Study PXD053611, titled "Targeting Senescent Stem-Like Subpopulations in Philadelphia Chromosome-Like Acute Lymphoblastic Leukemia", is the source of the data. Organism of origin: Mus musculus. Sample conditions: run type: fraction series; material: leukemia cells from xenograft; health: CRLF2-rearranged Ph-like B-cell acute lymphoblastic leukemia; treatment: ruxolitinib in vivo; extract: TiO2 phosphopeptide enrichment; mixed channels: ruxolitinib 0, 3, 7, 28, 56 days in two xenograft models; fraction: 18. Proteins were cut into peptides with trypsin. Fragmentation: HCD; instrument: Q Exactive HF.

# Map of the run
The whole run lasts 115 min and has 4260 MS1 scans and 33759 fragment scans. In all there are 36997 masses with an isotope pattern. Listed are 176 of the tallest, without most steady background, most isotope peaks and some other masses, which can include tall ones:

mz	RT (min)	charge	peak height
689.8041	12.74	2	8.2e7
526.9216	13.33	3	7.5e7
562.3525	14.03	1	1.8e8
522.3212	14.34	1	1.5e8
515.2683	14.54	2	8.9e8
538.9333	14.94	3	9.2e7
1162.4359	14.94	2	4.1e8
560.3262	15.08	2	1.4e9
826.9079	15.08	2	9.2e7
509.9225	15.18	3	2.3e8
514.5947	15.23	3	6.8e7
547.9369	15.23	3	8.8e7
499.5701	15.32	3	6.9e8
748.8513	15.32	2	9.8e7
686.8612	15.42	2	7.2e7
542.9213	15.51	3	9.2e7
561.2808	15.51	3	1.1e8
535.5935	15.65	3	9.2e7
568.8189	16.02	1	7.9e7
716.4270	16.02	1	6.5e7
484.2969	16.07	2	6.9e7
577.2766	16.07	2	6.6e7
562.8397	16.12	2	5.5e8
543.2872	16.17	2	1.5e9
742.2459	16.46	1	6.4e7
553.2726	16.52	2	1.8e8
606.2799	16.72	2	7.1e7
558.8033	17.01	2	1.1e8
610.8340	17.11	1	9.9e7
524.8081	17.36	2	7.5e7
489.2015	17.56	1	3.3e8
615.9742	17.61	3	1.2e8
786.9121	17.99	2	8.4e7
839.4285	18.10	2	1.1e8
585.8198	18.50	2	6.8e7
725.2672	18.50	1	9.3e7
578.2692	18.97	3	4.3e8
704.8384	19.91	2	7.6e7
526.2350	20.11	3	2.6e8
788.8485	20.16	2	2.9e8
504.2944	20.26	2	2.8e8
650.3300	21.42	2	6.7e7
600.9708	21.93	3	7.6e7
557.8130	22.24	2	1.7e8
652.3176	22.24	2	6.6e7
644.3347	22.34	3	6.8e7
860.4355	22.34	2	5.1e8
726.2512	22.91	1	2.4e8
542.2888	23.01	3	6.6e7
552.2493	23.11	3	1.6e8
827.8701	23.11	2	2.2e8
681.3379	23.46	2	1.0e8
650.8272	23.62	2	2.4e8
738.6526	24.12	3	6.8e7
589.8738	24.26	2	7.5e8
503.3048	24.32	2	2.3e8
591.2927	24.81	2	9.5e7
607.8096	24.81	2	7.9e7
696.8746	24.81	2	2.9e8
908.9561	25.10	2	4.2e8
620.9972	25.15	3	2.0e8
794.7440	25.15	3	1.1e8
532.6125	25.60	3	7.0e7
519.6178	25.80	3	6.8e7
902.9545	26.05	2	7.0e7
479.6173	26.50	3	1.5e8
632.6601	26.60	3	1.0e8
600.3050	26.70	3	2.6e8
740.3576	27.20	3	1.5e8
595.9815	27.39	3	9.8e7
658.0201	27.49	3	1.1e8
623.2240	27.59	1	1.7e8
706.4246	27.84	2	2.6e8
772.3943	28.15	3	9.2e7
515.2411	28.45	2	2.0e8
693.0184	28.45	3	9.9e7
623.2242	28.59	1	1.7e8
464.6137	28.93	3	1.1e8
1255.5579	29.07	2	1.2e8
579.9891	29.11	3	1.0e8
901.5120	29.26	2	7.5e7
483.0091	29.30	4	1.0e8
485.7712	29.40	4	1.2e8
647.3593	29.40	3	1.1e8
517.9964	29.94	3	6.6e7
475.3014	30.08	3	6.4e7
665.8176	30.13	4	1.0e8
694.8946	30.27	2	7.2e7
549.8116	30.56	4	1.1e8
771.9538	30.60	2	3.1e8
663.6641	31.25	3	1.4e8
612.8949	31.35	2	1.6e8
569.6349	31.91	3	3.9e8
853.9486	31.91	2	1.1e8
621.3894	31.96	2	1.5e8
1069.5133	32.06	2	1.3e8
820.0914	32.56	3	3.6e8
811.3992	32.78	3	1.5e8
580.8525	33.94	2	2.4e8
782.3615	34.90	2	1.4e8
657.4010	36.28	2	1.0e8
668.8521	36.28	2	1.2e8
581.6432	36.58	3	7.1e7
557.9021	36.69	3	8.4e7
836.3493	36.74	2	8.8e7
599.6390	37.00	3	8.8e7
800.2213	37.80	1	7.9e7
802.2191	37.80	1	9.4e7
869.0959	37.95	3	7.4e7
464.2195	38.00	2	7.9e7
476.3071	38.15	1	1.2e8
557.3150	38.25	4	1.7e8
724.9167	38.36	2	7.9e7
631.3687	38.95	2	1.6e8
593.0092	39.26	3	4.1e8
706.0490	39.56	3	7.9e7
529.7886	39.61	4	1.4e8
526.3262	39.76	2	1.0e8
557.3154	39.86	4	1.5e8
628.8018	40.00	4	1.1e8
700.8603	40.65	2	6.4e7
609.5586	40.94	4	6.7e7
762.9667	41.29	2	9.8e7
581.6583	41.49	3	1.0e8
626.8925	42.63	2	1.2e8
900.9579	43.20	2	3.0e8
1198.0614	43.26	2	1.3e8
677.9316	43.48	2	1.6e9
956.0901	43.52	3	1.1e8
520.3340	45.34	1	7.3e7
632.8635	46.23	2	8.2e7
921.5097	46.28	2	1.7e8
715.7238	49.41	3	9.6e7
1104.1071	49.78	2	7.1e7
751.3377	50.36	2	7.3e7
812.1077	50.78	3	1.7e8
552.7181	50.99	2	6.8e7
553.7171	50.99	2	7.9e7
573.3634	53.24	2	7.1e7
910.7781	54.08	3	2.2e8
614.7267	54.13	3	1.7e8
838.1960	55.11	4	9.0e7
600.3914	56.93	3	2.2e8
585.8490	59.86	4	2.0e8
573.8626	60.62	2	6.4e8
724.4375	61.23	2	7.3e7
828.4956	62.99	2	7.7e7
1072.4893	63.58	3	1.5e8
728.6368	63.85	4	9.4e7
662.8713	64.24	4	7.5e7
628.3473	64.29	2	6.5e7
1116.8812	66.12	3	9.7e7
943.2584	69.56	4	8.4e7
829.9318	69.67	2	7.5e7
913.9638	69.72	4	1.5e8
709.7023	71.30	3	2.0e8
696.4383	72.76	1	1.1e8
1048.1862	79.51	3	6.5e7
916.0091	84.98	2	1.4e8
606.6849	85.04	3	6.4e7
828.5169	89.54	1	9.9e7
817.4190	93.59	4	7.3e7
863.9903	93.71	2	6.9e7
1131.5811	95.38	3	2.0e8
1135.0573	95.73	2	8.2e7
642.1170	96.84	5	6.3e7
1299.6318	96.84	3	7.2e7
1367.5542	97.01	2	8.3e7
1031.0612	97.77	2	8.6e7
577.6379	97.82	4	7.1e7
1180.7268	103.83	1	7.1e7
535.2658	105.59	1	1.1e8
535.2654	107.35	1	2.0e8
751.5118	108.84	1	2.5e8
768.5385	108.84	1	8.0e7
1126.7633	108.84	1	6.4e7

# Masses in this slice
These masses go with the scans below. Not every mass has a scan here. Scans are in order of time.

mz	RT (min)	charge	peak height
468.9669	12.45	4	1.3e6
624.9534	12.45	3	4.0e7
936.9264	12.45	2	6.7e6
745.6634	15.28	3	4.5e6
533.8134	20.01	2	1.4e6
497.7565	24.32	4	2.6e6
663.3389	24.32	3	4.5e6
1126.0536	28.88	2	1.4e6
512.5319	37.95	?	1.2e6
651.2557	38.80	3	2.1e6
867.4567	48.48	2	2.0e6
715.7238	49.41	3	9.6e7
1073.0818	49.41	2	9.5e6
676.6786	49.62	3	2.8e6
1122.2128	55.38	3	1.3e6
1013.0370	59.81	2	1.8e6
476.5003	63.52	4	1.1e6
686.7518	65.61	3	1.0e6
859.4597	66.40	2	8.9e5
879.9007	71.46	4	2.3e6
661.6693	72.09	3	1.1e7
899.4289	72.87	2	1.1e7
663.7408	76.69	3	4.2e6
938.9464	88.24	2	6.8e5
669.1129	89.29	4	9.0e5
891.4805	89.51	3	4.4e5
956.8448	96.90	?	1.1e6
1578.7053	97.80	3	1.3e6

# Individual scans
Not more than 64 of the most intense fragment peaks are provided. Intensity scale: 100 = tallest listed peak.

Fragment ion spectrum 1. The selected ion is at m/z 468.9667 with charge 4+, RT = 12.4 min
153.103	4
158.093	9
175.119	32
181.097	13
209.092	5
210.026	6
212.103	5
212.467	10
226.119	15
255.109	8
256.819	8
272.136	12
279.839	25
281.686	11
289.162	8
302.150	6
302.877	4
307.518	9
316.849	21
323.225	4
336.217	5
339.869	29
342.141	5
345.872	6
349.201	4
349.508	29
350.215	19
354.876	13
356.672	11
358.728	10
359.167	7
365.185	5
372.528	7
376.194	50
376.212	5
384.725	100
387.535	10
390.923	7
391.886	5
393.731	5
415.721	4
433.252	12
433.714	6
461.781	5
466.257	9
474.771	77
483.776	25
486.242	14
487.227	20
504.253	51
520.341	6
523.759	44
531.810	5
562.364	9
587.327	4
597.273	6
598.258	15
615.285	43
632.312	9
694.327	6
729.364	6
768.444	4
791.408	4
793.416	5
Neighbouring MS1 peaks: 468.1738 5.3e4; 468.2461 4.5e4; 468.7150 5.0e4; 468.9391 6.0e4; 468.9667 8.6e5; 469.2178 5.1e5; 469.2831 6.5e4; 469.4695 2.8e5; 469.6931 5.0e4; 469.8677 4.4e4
Candidates:
  [TMTpro]-TRHS[Phospho]PT[Phospho]PQQSNR	firm, 99%
Peaks accounted for:
b4-H3PO4++	384.73
y4	504.25
y3	376.19
b6-H3PO4++	523.76
y5-NH3	615.29
y1	175.12
y4-NH3	487.23
b3++	350.22
int(PQ)	226.12
y4-H2O	486.24
y2-NH3	272.14
b5-H3PO4++	433.25
y6-NH3++	356.67
b2++	281.69
y1-NH3	158.09
b2	562.36
y5	632.31
y2	289.16
y3-NH3	359.17
y6	729.36
b4++	433.71
y6++	365.19
b4-H3PO4	768.44

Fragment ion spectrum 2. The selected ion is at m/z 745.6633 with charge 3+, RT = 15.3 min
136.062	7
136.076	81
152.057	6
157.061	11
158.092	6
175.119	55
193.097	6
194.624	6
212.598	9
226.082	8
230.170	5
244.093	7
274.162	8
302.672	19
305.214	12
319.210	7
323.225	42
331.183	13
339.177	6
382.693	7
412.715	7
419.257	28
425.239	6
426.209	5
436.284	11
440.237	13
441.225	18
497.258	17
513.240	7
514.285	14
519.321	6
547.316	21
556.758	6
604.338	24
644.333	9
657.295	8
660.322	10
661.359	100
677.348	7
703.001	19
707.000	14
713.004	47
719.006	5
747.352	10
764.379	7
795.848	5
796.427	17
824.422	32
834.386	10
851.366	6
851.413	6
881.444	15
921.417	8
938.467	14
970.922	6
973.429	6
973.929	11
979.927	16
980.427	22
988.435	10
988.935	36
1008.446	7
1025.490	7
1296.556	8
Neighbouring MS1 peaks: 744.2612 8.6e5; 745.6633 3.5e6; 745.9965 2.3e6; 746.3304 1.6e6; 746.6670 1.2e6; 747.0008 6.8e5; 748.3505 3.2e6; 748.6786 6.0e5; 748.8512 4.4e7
Candidates:
  [TMTpro]-NQGGYGGSSSSSSYGS[Phospho]GRR	firm, 98%
Peaks accounted for:
b4	661.36
imm. Y	136.08
y1	175.12
p-H3PO4+++	713.00
b5	824.42
b1	419.26
b3	604.34
b2	547.32
a5	796.43
b6	881.44
y5-H3PO4	514.29
b7	938.47
intact tag	305.21
b4-NH3	644.33
y14-H3PO4++	657.30
y10-H3PO4++	513.24
y7-H3PO4	764.38
y7-H3PO4++	382.69
b8	1025.49
y6-H3PO4	677.35
a2	519.32
y6-H3PO4++	339.18
y8-H3PO4	851.41
y11-H3PO4++	556.76
y1-NH3	158.09
y3++	194.62
y8-H3PO4++	426.21
y17-H3PO4++	795.85

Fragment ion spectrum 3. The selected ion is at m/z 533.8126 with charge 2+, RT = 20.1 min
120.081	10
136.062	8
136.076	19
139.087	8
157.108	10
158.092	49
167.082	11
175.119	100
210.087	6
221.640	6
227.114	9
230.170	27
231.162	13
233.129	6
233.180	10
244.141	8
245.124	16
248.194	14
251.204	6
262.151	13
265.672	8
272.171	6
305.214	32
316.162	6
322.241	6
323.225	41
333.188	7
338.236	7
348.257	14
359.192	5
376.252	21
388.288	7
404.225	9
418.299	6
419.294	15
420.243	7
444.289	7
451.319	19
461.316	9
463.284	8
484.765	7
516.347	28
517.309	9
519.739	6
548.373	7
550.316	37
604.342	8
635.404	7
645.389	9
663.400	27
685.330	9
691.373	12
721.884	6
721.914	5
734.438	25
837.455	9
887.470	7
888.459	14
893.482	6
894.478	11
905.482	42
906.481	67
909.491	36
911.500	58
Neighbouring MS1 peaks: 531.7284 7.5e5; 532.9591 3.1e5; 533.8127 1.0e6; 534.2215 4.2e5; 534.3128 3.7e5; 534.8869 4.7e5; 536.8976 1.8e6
Candidates:
  [TMTpro]-ASSIAASR	tentative, 50%
  [TMTpro]-ASSLAASR	tentative, 50%
Peaks accounted for, assuming the first:
y1	175.12
y1-NH3	158.09
b3	550.32
intact tag	305.21
b4	663.40
b5	734.44
b1	376.25
y2-NH3	245.12
a1	348.26
y2	262.15
y7	691.37
y1-H2O	157.11
b4-H2O	645.39
y4	404.23
y5	517.31
y2-H2O	244.14
b2	463.28
y6	604.34
y3	333.19
a4	635.40
y3-NH3	316.16
int(SSIA)	359.19

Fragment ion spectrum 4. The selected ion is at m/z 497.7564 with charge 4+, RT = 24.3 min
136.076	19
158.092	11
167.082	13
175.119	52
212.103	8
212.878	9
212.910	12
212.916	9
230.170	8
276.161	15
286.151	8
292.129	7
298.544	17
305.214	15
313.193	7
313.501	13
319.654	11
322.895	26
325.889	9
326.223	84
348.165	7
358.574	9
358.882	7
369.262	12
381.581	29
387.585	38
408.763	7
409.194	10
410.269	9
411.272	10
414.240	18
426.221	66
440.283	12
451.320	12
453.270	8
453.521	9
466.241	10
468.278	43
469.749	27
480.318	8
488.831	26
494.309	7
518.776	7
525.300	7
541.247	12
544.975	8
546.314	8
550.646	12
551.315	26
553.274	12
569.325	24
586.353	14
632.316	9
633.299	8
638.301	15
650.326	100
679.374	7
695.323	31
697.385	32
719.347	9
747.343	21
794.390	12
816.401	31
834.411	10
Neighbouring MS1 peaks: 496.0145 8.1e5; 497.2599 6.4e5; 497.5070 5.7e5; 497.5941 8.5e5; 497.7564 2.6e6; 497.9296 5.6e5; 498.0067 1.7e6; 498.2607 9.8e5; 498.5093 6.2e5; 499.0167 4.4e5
Candidates:
  [TMTpro]-K[TMTpro]RT[Phospho]PS[Phospho]PSYQR	firm, 99%
Peaks accounted for:
y5	650.33
y1	175.12
y7-H3PO4	816.40
b3-H3PO4++	488.83
imm. Y	136.08
b2+++	298.54
intact tag	305.21
b1++	369.26
y4	553.27
y1-NH3	158.09
b8-H2O++	834.41
y3	466.24
y5-H2O	632.32
y6-H3PO4	719.35
y5-NH3	633.30
y2-NH3	286.15
b3+++	358.88

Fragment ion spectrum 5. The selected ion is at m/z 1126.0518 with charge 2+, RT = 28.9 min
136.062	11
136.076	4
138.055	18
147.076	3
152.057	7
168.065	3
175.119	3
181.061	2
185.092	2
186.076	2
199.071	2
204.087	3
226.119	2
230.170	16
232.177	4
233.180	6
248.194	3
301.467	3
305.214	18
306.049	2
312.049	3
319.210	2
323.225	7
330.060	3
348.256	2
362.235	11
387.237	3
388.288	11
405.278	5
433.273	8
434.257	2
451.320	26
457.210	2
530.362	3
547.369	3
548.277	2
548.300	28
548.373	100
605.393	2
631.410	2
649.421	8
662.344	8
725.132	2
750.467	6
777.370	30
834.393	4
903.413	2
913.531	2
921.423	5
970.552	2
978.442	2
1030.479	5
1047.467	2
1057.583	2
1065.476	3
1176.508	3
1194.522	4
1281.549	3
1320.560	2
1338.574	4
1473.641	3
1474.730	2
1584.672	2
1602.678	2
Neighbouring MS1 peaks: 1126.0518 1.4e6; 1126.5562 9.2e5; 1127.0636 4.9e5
Candidates:
  [TMTpro]-GADNDGSGSESGYTTPK[TMTpro]	firm, 99%
Peaks accounted for:
y2	548.37
b5	777.37
b3	548.30
y1	451.32
intact tag	305.21
b1	362.24
b2	433.27
y3	649.42
b4	662.34
y4	750.47
a2	405.28
b7	921.42
b10	1194.52
b12	1338.57
b6	834.39
imm. Y	136.08
b9	1065.48
b10-H2O	1176.51
b11	1281.55
y2-H2O	530.36
b14	1602.68
y3-H2O	631.41
y5	913.53
b8	978.44
b7-H2O	903.41
b14-H2O	1584.67
b12-H2O	1320.56
y6	970.55
y12	1474.73
y7	1057.58
b9-H2O	1047.47

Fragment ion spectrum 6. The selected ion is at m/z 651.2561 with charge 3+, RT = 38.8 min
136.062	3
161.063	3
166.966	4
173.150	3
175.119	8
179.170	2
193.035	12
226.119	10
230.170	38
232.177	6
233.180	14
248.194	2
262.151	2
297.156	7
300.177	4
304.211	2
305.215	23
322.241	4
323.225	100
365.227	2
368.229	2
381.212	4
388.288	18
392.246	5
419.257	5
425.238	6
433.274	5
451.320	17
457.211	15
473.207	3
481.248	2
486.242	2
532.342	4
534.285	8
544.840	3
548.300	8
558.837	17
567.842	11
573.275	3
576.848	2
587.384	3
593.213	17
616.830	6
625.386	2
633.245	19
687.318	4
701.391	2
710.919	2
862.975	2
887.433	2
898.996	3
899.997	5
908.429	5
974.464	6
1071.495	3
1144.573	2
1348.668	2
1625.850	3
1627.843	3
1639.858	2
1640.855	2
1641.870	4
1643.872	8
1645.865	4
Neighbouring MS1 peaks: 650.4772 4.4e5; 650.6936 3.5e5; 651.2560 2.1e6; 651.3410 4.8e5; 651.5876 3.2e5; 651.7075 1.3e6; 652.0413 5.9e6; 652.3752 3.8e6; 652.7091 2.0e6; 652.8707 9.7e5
Candidates: no reliable match

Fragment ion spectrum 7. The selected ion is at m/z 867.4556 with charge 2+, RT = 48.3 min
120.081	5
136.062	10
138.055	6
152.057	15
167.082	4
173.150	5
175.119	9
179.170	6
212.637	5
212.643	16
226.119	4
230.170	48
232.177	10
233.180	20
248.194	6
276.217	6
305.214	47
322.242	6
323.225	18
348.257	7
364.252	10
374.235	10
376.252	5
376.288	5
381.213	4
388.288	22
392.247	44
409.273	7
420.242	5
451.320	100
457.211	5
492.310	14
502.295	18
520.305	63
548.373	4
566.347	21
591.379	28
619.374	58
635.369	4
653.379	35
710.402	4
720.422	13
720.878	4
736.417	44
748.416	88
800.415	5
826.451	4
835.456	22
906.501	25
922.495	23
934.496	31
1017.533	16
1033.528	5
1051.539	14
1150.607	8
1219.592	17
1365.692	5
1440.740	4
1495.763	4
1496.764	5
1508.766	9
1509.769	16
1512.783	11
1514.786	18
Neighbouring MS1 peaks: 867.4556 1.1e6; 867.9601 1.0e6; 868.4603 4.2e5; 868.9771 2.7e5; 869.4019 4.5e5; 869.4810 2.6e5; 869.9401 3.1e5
Candidates:
  [TMTpro]-SQVEWM[Oxidation]SDK[TMTpro]	firm, 99%
Peaks accounted for:
y1	451.32
b4	748.42
b2	520.31
b3	619.37
intact tag	305.21
y4-CH4SO	736.42
b1	392.25
y3	653.38
b5	934.50
a3	591.38
a5	906.50
y5-CH4SO	922.50
p-CH4SO++	835.46
y2	566.35
b2-H2O	502.30
b8-CH4SO	1219.59
b6-CH4SO	1017.53
y6-CH4SO	1051.54
a2	492.31
a4	720.42
a1	364.25
y7-CH4SO	1150.61
y4	800.42
y3-H2O	635.37

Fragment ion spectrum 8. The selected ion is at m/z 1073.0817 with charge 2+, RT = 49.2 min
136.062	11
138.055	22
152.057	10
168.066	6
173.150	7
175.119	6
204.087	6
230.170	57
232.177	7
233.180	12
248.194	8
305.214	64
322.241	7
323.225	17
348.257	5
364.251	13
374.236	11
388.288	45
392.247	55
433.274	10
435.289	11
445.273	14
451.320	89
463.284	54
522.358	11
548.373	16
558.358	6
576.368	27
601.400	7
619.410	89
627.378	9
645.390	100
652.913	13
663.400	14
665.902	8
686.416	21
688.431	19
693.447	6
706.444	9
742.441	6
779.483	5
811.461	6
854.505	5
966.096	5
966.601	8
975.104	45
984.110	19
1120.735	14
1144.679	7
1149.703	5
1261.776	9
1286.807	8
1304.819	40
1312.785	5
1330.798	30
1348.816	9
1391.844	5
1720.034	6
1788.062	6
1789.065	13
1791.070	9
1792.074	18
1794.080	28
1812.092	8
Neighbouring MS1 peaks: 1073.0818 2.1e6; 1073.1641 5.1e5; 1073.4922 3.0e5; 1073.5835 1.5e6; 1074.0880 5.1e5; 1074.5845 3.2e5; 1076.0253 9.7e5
Candidates:
  [TMTpro]-SALS[Phospho]PSK[TMTpro]S[Phospho]PAK[TMTpro]	good, 95%
Peaks accounted for:
b4-H3PO4	645.39
y3	619.41
y1	451.32
intact tag	305.21
b1	392.25
b2	463.28
y7-H3PO4	1304.82
b3	576.37
y4-H3PO4	688.43
a3	548.37
y5-H3PO4	1120.74
b2-H2O	445.27
a1	364.25
y7-H3PO4++	652.91
y2	522.36
a2	435.29
b7-H3PO4	1261.78
y3-H2O	601.40
b5-H3PO4	742.44
b3-H2O	558.36

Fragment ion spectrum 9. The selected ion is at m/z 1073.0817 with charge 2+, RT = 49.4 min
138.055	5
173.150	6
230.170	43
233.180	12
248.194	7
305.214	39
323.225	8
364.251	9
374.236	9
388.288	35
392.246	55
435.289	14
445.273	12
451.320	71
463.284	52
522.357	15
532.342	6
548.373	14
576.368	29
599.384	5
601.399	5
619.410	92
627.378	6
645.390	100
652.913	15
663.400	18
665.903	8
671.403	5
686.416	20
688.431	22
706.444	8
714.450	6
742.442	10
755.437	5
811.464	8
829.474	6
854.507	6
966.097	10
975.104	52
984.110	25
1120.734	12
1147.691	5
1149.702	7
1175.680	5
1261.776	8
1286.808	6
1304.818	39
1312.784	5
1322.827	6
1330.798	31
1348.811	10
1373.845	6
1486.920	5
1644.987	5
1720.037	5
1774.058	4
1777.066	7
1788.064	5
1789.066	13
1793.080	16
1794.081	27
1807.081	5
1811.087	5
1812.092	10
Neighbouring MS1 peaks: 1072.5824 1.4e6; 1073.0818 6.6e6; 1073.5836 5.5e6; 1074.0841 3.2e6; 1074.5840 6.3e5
The same precursor as scan 8 and at about the same time. The peaks in common include scan 8's b1, b2, b3, y1, y2 and y3.
Candidates:
  [TMTpro]-SALS[Phospho]PSK[TMTpro]S[Phospho]PAK[TMTpro]	good, 95%
Peaks accounted for:
b4-H3PO4	645.39
y3	619.41
y1	451.32
b1	392.25
b2	463.28
intact tag	305.21
y7-H3PO4	1304.82
b3	576.37
y4-H3PO4	688.43
y2	522.36
y7-H3PO4++	652.91
a3	548.37
a2	435.29
y5-H3PO4	1120.73
b2-H2O	445.27
b5-H3PO4	742.44
a1	364.25
b7-H3PO4	1261.78
b6-H3PO4	829.47
y3-H2O	601.40

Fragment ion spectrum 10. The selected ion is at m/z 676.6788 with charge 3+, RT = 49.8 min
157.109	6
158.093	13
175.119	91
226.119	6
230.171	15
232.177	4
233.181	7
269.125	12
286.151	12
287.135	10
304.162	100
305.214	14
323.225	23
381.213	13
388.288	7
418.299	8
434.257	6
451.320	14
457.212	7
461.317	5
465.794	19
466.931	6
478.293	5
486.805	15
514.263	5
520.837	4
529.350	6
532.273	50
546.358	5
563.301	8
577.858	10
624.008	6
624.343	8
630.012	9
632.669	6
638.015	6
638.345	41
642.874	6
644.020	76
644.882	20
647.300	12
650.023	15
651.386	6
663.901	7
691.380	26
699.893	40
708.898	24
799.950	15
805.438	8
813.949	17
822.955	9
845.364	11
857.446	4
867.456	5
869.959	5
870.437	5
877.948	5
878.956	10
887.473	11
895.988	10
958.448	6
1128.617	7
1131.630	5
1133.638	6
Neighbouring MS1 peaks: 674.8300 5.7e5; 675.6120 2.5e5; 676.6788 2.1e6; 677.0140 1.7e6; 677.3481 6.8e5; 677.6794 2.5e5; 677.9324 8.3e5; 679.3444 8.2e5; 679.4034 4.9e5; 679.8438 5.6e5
Candidates:
  [TMTpro]-RLQNRIS[Phospho]EDVEER	firm, 99%
Peaks accounted for:
y2	304.16
y1	175.12
p-H3PO4+++	644.02
y4	532.27
b9-H3PO4++	699.89
b11-H3PO4++	813.95
b5++	486.81
intact tag	305.21
y1-NH3	158.09
y5	647.30
y2-H2O	286.15
y7-H3PO4	845.36
b7-H3PO4++	577.86
y2-NH3	287.14
y8-H3PO4	958.45
y1-H2O	157.11
b1	461.32
b5-NH3++	478.29
y4-H2O	514.26

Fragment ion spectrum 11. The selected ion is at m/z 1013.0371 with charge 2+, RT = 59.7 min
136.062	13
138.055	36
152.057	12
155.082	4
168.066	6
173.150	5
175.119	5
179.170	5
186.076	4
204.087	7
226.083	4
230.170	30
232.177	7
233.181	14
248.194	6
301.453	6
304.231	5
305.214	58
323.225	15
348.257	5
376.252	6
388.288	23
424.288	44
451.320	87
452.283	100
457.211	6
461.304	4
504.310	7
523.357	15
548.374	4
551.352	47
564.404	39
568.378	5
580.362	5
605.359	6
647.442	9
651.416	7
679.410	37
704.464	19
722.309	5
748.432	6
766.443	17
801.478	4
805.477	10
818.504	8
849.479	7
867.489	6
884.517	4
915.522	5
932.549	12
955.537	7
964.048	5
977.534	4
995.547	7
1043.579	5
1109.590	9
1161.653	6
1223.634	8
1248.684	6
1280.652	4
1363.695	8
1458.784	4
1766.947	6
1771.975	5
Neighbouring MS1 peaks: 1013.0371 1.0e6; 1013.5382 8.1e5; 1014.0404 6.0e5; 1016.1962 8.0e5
Candidates:
  [TMTpro]-FVQSTQNNGT[Phospho]LK[TMTpro]	firm, 99%
Peaks accounted for:
b1	452.28
y1	451.32
intact tag	305.21
b2	551.35
a1	424.29
y2	564.40
b3	679.41
y4-H3PO4	704.46
b4	766.44
a2	523.36
y6-H3PO4	932.55
y3-H3PO4	647.44
b7	1109.59
b8	1223.63
y5-H3PO4	818.50
b10-H3PO4	1363.70
b6	995.55
a3	651.42
b5-H2O	849.48
b4-H2O	748.43
y9-H3PO4	1248.68
b5	867.49
y8-H3PO4	1161.65
p-H3PO4++	964.05
b9	1280.65
b6-H2O	977.53

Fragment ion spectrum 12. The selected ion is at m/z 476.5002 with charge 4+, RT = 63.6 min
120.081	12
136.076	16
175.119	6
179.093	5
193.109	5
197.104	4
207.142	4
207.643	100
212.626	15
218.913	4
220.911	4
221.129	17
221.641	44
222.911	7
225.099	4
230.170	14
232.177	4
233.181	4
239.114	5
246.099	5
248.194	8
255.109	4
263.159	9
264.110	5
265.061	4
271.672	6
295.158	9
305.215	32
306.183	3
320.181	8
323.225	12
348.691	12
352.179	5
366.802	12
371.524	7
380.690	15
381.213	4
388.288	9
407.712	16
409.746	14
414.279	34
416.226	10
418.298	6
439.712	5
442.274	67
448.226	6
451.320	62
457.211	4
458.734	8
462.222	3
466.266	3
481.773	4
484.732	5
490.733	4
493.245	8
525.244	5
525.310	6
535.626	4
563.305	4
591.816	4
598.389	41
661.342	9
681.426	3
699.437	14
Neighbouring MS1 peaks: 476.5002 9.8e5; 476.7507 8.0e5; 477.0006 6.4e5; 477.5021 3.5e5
Candidates:
  [TMTpro]-HM[Oxidation]NGYGSHTFK[TMTpro]	firm, 99%
Peaks accounted for:
b1	442.27
y1	451.32
b1++	221.64
y2	598.39
a1	414.28
intact tag	305.22
imm. Y	136.08
b4++	380.69
y4-H2O++	409.75
y3	699.44
imm. F	120.08
b2++	295.16
b2-CH4SO	525.31
b7-H2O++	525.24
int(HT)	239.11
b3++	352.18
int(SH)	225.10
b6++	490.73
y8-H2O++	591.82
y6-H2O++	481.77
y7-H2O++	563.31
int(SH-CO)	197.10
b5++	462.22
y3-H2O	681.43

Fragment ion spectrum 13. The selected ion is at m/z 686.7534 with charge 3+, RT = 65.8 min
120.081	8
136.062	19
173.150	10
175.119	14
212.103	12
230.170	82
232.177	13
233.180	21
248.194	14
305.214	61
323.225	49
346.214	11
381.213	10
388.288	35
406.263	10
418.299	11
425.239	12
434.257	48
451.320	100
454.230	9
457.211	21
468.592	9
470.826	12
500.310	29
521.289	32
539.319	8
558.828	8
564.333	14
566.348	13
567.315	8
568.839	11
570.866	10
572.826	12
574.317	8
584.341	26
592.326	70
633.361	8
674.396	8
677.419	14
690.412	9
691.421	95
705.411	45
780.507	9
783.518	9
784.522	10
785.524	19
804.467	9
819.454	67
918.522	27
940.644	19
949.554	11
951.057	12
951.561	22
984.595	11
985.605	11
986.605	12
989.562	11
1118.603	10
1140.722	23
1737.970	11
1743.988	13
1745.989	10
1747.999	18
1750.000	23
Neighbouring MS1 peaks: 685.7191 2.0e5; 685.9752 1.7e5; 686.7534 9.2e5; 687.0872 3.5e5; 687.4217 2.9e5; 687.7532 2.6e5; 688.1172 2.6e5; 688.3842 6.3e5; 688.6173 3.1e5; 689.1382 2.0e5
Candidates:
  [TMTpro]-ESAINVAEGK[TMTpro]K[TMTpro]	firm, 99%
Peaks accounted for:
y1	451.32
b3	592.33
b5	819.45
intact tag	305.21
b1	434.26
b4	705.41
b2	521.29
b6	918.52
y5	1140.72
y3	940.64
a3	564.33
y7++	677.42
y3++	470.83
b7	989.56
a1	406.26
y5++	570.87
b8	1118.60
int(AEGK[TMTpro])	690.41
b10++	804.47
b3-H2O	574.32

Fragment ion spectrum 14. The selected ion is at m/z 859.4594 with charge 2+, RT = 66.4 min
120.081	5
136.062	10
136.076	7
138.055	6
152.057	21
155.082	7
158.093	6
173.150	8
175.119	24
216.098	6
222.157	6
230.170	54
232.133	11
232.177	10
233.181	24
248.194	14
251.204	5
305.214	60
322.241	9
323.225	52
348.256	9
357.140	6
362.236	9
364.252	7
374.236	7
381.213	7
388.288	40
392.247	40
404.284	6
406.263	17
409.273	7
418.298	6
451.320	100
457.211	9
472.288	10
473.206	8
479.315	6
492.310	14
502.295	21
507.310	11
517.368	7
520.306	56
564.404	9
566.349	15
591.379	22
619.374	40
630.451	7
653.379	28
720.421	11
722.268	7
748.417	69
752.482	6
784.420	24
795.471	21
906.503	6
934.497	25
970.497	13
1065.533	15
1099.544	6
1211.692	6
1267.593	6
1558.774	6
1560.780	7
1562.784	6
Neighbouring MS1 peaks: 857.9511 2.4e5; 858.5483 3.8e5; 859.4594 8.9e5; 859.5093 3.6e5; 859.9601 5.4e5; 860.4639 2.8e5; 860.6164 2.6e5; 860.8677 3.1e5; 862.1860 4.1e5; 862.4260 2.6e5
Against scan 7, this peptide measures about 15.99 Da lighter. The peaks in common include that scan's b1, b2, b3, b4, b5, y1, y2 and y3. Moved by the same mass: that scan's y4 to 784.42.
Candidates:
  [TMTpro]-SQVEWMSDK[TMTpro]	firm, 99%
Peaks accounted for:
y1	451.32
b4	748.42
intact tag	305.21
b2	520.31
b3	619.37
b1	392.25
y3	653.38
b5	934.50
y4	784.42
a3	591.38
b2-H2O	502.30
y2	566.35
b6	1065.53
a2	492.31
y5	970.50
a4	720.42
a1	364.25
a5	906.50
b8	1267.59
y6	1099.54

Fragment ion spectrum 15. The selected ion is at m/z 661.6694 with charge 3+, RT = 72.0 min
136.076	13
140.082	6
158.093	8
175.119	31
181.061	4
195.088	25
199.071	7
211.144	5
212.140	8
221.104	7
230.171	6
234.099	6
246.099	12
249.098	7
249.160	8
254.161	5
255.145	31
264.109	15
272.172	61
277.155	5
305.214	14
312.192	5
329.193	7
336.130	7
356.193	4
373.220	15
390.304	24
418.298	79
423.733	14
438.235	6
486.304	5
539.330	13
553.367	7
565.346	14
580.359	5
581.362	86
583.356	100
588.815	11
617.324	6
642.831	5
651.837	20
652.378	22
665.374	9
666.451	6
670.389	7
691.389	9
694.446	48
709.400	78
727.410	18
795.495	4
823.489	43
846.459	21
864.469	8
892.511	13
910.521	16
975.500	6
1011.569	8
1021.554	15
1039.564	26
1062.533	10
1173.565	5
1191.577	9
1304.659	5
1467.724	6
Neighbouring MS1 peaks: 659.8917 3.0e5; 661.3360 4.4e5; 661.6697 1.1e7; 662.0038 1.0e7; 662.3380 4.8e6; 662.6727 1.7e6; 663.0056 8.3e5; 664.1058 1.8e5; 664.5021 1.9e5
Candidates:
  [TMTpro]-IYLESEHGS[Phospho]PLTPR	firm, 99%
Peaks accounted for:
y5	583.36
b2	581.36
b1	418.30
y7-H3PO4	709.40
y2	272.17
b3	694.45
b4	823.49
y1	175.12
y2-NH3	255.15
b6	1039.56
int(HG)	195.09
a1	390.30
y6-H3PO4	652.38
y8-H3PO4	846.46
b9-H3PO4++	651.84
b5	910.52
b6-H2O	1021.55
y3	373.22
y8-H3PO4++	423.73
intact tag	305.21
y5-H2O	565.35
imm. Y	136.08
b5-H2O	892.51
b7++	588.82
y10-H3PO4	1062.53
y11-H3PO4	1191.58
int(YL-CO)	249.16
y1-NH3	158.09
a6	1011.57
a2	553.37
y13-H3PO4	1467.72
a3	666.45
y9-H3PO4	975.50
b8++	617.32
y12-H3PO4	1304.66
y4	486.30
y2-H2O	254.16
int(YL)	277.16
int(PL)	211.14
int(PLT)	312.19
y3-NH3	356.19
a4	795.50

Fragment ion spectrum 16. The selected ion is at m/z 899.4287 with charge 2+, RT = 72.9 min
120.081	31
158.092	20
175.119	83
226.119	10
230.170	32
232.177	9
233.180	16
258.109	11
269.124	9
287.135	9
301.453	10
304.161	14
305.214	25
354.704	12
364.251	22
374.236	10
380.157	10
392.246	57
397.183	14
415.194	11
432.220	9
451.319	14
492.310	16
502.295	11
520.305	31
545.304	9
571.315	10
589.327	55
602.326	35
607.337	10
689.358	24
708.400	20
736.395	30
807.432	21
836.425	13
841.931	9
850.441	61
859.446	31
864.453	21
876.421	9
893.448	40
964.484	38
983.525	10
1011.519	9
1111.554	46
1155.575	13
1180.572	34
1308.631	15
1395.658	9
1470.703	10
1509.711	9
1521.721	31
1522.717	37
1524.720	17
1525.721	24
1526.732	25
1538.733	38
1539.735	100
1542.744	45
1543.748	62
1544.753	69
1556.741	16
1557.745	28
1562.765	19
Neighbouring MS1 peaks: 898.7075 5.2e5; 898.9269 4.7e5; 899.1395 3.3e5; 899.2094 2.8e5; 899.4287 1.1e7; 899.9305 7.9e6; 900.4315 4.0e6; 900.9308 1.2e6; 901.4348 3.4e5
Candidates:
  [TMTpro]-SQS[Phospho]FAGFSGLQER	firm, 99%
Peaks accounted for:
y1	175.12
p-H3PO4++	850.44
b1	392.25
b3-H3PO4	589.33
y10	1111.55
y8	893.45
y9	964.48
y5	602.33
y11-H3PO4	1180.57
b2	520.31
imm. F	120.08
b4-H3PO4	736.40
intact tag	305.21
y6	689.36
a1	364.25
b5-H3PO4	807.43
b6-H3PO4	864.45
y1-NH3	158.09
a2	492.31
y12-H3PO4	1308.63
y2	304.16
y7	836.43
b9-H3PO4	1155.58
y3-NH3	415.19
b2-H2O	502.30
int(QE)	258.11
y3	432.22
y4	545.30
b7-H3PO4	1011.52
y8-NH3	876.42
y2-NH3	287.14

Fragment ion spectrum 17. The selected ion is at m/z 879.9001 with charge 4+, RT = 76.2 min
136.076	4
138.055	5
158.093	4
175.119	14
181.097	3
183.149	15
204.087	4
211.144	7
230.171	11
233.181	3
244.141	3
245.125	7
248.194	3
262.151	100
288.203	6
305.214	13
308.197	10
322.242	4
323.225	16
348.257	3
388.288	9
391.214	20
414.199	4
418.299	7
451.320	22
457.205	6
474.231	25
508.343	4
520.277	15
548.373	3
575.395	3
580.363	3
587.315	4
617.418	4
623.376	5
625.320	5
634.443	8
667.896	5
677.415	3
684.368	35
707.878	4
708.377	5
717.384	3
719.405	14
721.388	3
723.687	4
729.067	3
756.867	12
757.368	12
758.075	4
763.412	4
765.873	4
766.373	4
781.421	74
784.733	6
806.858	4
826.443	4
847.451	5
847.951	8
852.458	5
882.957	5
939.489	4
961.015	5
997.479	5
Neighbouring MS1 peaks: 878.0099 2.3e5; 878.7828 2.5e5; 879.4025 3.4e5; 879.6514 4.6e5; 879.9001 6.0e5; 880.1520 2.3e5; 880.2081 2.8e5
Candidates: no peptide assigned

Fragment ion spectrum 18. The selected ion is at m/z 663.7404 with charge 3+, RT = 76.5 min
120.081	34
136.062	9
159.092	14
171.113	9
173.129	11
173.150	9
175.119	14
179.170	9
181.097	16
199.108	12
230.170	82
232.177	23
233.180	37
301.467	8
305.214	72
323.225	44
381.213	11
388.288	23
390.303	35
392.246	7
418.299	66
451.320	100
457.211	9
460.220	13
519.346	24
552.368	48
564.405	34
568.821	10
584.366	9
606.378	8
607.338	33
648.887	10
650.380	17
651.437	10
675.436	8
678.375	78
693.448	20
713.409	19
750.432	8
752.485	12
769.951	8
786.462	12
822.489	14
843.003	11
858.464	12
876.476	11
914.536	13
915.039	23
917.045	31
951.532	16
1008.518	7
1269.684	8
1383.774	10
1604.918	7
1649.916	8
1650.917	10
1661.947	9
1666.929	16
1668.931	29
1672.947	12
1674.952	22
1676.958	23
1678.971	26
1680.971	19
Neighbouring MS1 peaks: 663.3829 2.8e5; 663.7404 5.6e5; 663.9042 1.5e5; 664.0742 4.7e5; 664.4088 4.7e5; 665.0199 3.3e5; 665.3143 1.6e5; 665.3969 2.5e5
Candidates:
  [TMTpro]-STLK[TMTpro]EEEIK[TMTpro]	firm, 99%
Peaks accounted for:
y1	451.32
intact tag	305.21
y2	564.41
y3	693.45
b7++	713.41
y5	951.53
y4	822.49
b6++	648.89
b5++	584.37
b8++	769.95
b3	606.38
y3-H2O	675.44
b1	392.25

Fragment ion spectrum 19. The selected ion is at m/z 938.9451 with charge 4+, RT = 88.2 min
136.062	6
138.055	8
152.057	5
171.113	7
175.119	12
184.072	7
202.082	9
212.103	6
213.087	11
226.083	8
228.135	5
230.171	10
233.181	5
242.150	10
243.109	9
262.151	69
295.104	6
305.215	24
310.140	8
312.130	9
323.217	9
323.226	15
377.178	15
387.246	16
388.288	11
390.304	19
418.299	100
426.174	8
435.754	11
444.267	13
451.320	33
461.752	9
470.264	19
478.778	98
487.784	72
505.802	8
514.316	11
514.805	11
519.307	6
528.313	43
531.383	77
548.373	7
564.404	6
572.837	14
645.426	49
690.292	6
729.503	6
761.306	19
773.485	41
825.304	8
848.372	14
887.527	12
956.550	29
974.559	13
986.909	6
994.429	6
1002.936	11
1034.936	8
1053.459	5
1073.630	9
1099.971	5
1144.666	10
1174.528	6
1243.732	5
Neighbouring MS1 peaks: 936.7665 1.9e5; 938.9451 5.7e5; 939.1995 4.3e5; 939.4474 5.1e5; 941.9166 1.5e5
Candidates:
  [TMTpro]-IINQNSVAVLQTPPDIQS[Phospho]EHSRDGEM[Oxidation]DDSR selected as M+1	tentative, 40%
  [TMTpro]-IINQNSVAVLQTPPDIQSEHS[Phospho]RDGEM[Oxidation]DDSR selected as M+1	speculative, 30%
  [TMTpro]-IINQNSVAVLQT[Phospho]PPDIQSEHSRDGEM[Oxidation]DDSR selected as M+1	speculative, 20%
Peaks accounted for, assuming the first:
b1	418.30
b2	531.38
y2	262.15
b3	645.43
b4	773.49
b6-H2O	956.55
intact tag	305.22
y7-CH4SO	761.31
a1	390.30
y3	377.18
b6	974.56
y1	175.12
b5	887.53
int(PD)	213.09
b8	1144.67
int(LQ)	242.15
int(NQ)	243.11
int(NS)	202.08
b7	1073.63
int(PPD)	310.14
y7	825.30
y18-H3PO4++	1034.94
int(VA)	171.11
int(NS-H2O)	184.07
int(IN)	228.14
b9	1243.73

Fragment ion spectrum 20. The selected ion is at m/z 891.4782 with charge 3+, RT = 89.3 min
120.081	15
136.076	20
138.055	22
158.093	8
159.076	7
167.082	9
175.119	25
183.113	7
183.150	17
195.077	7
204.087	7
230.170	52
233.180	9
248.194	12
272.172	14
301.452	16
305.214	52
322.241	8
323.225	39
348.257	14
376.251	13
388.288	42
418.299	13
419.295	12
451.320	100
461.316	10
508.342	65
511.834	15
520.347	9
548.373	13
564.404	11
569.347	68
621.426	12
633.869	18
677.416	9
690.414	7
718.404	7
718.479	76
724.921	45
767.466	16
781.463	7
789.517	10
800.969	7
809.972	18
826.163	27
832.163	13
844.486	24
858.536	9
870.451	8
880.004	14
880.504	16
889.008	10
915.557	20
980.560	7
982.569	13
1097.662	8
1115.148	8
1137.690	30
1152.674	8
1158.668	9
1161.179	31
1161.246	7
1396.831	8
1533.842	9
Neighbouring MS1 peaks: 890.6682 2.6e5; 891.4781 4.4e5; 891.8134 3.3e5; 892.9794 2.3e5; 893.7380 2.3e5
Candidates:
  [TMTpro]-RK[TMTpro]EDELS[Phospho]IGS[Phospho]APLGK[TMTpro]	firm, 99%
Peaks accounted for:
y1	451.32
y4	718.48
b4++	569.35
y2	508.34
intact tag	305.21
b7-H3PO4++	724.92
b4	1137.69
y7-H3PO4	915.56
b5++	633.87
b9-H3PO4++	809.97
b3++	511.83
y3	621.43
b1	461.32
y5	789.52
y6-H3PO4	858.54
b6++	690.41
b8-H3PO4++	781.46

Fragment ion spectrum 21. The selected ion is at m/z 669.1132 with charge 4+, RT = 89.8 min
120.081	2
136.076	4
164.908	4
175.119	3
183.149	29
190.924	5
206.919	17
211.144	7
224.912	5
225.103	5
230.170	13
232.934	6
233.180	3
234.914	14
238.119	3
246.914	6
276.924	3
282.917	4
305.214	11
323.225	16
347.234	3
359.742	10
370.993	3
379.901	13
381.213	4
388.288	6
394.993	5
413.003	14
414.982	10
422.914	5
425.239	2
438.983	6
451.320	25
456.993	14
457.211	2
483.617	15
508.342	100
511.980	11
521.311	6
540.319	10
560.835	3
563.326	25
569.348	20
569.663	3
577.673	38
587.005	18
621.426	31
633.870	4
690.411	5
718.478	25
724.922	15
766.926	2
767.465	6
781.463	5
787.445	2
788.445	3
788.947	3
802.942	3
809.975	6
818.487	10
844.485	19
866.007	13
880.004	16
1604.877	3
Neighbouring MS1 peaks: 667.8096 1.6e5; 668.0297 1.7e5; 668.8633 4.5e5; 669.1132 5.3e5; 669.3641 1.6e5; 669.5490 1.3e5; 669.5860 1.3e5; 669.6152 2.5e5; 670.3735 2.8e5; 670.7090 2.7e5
Candidates:
  [TMTpro]-RK[TMTpro]EDELS[Phospho]IGS[Phospho]APLGK[TMTpro] selected as M+1	firm, 99%
Peaks accounted for:
y2	508.34
y3	621.43
y4	718.48
y1	451.32
b4++	569.35
b7-H3PO4++	724.92
b4+++	379.90
intact tag	305.21
y4++	359.74
b9-H3PO4++	809.98
b8-H3PO4++	781.46
b6++	690.41
b5+++	422.91
b5++	633.87
b4-NH3++	560.84

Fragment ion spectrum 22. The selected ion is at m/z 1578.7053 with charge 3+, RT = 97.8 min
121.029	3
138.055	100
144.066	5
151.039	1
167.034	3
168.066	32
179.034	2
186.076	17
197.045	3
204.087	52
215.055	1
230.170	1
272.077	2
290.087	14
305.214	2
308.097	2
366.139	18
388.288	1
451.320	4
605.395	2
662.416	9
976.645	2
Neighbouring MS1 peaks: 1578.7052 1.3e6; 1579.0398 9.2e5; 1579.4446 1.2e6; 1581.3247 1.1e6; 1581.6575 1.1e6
Candidates: no reliable match

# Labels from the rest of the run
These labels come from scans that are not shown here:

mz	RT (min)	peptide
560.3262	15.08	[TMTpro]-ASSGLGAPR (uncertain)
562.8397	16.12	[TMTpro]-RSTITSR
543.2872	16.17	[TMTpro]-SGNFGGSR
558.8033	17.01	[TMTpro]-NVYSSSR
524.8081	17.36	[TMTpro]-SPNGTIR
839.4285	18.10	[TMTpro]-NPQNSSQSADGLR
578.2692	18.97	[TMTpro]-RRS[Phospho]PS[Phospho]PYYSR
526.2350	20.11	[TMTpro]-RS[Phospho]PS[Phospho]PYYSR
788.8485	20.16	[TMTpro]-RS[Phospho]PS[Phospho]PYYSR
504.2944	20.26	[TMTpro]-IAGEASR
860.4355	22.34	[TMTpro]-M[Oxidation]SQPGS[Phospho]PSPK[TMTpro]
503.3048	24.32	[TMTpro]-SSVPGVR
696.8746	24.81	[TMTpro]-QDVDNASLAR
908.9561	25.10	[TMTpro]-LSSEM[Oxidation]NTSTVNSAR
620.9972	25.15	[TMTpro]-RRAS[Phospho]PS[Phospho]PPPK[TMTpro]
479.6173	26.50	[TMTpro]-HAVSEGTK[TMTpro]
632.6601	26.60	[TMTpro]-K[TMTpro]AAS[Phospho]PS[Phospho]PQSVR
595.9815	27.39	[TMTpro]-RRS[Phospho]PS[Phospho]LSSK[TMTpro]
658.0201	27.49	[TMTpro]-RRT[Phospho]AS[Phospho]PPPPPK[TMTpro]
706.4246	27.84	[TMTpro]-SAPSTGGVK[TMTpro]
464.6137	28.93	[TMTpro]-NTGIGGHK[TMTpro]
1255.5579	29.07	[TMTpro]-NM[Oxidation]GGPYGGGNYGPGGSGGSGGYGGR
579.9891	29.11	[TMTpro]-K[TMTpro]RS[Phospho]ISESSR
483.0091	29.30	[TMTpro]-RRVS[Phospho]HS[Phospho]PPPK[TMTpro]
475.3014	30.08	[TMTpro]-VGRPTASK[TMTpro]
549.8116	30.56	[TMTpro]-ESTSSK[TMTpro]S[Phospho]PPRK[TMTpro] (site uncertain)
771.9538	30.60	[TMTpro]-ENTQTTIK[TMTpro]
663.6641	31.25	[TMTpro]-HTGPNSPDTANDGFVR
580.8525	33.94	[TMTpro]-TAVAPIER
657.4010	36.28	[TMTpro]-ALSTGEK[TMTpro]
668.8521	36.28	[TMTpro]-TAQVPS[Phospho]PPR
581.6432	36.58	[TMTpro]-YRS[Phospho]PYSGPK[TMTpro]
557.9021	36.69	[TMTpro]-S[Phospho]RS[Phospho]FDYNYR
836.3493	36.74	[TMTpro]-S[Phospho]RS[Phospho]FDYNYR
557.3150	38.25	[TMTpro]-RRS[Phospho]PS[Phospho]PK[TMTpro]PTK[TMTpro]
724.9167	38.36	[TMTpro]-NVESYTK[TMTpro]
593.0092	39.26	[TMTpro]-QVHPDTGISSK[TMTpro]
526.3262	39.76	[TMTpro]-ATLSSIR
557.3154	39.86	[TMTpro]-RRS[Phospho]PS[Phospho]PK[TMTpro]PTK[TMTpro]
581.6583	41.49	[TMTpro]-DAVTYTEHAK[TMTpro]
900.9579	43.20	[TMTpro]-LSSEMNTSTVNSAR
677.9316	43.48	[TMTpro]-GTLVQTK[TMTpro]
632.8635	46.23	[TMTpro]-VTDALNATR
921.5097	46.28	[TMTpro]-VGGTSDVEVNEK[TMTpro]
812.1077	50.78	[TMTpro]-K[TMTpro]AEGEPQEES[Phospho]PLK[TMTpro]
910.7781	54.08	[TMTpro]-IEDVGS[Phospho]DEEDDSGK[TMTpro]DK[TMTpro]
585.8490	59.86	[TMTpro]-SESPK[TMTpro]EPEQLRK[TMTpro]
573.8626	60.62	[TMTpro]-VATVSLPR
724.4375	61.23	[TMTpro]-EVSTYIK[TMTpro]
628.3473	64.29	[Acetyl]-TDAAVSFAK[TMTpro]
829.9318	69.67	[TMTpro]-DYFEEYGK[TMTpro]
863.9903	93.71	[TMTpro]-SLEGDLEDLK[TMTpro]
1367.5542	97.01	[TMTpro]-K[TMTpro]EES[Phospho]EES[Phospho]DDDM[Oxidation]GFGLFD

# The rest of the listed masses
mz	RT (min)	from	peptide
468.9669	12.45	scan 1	[TMTpro]-TRHS[Phospho]PT[Phospho]PQQSNR
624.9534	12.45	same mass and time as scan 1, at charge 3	[TMTpro]-TRHS[Phospho]PT[Phospho]PQQSNR
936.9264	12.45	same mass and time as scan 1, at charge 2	[TMTpro]-TRHS[Phospho]PT[Phospho]PQQSNR
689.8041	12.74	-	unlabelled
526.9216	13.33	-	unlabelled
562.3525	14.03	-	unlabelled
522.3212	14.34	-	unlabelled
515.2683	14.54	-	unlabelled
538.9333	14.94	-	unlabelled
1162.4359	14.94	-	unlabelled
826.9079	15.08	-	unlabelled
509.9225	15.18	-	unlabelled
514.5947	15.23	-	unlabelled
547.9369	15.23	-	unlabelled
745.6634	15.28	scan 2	[TMTpro]-NQGGYGGSSSSSSYGS[Phospho]GRR
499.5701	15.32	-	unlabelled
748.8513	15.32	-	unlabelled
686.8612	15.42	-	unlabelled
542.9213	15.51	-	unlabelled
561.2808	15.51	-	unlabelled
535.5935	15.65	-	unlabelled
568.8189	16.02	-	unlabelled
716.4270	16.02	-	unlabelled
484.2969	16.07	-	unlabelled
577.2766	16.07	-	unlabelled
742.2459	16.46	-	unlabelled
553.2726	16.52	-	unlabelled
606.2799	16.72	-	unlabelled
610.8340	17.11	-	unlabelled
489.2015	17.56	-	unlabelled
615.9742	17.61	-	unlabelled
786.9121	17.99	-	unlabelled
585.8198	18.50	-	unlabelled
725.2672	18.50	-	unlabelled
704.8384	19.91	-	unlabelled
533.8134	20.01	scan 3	[TMTpro]-ASSIAASR (I or L uncertain)
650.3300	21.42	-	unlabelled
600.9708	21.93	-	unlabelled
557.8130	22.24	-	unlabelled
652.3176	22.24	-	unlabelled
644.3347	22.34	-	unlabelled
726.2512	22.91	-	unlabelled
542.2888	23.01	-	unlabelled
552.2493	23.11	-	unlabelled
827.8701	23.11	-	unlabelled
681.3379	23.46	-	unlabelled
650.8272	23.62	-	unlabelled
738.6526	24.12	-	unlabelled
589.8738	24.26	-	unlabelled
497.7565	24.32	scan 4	[TMTpro]-K[TMTpro]RT[Phospho]PS[Phospho]PSYQR
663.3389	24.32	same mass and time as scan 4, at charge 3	[TMTpro]-K[TMTpro]RT[Phospho]PS[Phospho]PSYQR
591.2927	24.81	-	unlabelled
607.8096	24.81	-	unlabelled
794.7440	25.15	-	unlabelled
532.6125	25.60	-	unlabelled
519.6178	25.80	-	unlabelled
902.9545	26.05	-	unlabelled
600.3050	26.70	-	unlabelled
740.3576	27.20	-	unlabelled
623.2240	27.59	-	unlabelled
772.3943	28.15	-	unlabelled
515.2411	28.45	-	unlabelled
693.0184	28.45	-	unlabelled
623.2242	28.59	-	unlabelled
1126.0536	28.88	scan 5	[TMTpro]-GADNDGSGSESGYTTPK[TMTpro]
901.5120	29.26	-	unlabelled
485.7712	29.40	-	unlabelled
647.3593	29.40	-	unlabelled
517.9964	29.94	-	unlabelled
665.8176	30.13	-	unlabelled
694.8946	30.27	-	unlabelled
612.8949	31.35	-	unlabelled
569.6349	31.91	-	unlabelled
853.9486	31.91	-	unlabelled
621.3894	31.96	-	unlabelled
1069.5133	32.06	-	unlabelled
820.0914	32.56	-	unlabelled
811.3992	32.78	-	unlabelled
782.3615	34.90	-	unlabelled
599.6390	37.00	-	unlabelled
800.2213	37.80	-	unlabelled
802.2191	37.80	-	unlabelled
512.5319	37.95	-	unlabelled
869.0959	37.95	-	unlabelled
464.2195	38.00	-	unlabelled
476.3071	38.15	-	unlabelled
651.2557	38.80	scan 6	unlabelled
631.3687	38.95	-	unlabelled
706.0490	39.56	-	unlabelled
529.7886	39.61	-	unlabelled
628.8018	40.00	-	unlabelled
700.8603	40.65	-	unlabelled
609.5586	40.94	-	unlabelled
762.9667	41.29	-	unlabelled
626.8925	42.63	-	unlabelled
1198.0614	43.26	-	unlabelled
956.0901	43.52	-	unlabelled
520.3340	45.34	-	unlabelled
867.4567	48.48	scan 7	[TMTpro]-SQVEWM[Oxidation]SDK[TMTpro]
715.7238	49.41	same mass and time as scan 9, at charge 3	[TMTpro]-SALS[Phospho]PSK[TMTpro]S[Phospho]PAK[TMTpro]
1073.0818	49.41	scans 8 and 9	[TMTpro]-SALS[Phospho]PSK[TMTpro]S[Phospho]PAK[TMTpro]
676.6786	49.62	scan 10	[TMTpro]-RLQNRIS[Phospho]EDVEER
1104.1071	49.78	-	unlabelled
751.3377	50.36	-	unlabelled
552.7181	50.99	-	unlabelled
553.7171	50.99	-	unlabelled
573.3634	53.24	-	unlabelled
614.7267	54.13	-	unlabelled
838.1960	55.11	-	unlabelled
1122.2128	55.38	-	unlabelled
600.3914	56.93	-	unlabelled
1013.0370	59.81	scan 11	[TMTpro]-FVQSTQNNGT[Phospho]LK[TMTpro]
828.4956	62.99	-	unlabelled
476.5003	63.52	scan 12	[TMTpro]-HM[Oxidation]NGYGSHTFK[TMTpro]
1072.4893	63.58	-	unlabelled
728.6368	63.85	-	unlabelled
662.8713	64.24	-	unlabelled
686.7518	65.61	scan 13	[TMTpro]-ESAINVAEGK[TMTpro]K[TMTpro]
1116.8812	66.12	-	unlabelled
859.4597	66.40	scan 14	[TMTpro]-SQVEWMSDK[TMTpro]
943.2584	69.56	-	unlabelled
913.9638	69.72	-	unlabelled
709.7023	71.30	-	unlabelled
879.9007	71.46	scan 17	unlabelled
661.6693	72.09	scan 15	[TMTpro]-IYLESEHGS[Phospho]PLTPR
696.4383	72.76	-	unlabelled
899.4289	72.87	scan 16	[TMTpro]-SQS[Phospho]FAGFSGLQER
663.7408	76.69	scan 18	[TMTpro]-STLK[TMTpro]EEEIK[TMTpro]
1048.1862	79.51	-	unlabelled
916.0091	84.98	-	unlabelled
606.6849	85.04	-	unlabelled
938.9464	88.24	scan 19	[TMTpro]-IINQNSVAVLQTPPDIQS[Phospho]EHSRDGEM[Oxidation]DDSR selected as M+1 (site uncertain)
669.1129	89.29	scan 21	[TMTpro]-RK[TMTpro]EDELS[Phospho]IGS[Phospho]APLGK[TMTpro] selected as M+1
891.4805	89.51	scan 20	[TMTpro]-RK[TMTpro]EDELS[Phospho]IGS[Phospho]APLGK[TMTpro]
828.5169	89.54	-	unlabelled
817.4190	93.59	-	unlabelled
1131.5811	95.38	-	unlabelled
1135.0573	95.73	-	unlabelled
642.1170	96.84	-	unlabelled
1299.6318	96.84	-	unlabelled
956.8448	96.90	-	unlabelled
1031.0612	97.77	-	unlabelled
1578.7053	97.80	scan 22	unlabelled
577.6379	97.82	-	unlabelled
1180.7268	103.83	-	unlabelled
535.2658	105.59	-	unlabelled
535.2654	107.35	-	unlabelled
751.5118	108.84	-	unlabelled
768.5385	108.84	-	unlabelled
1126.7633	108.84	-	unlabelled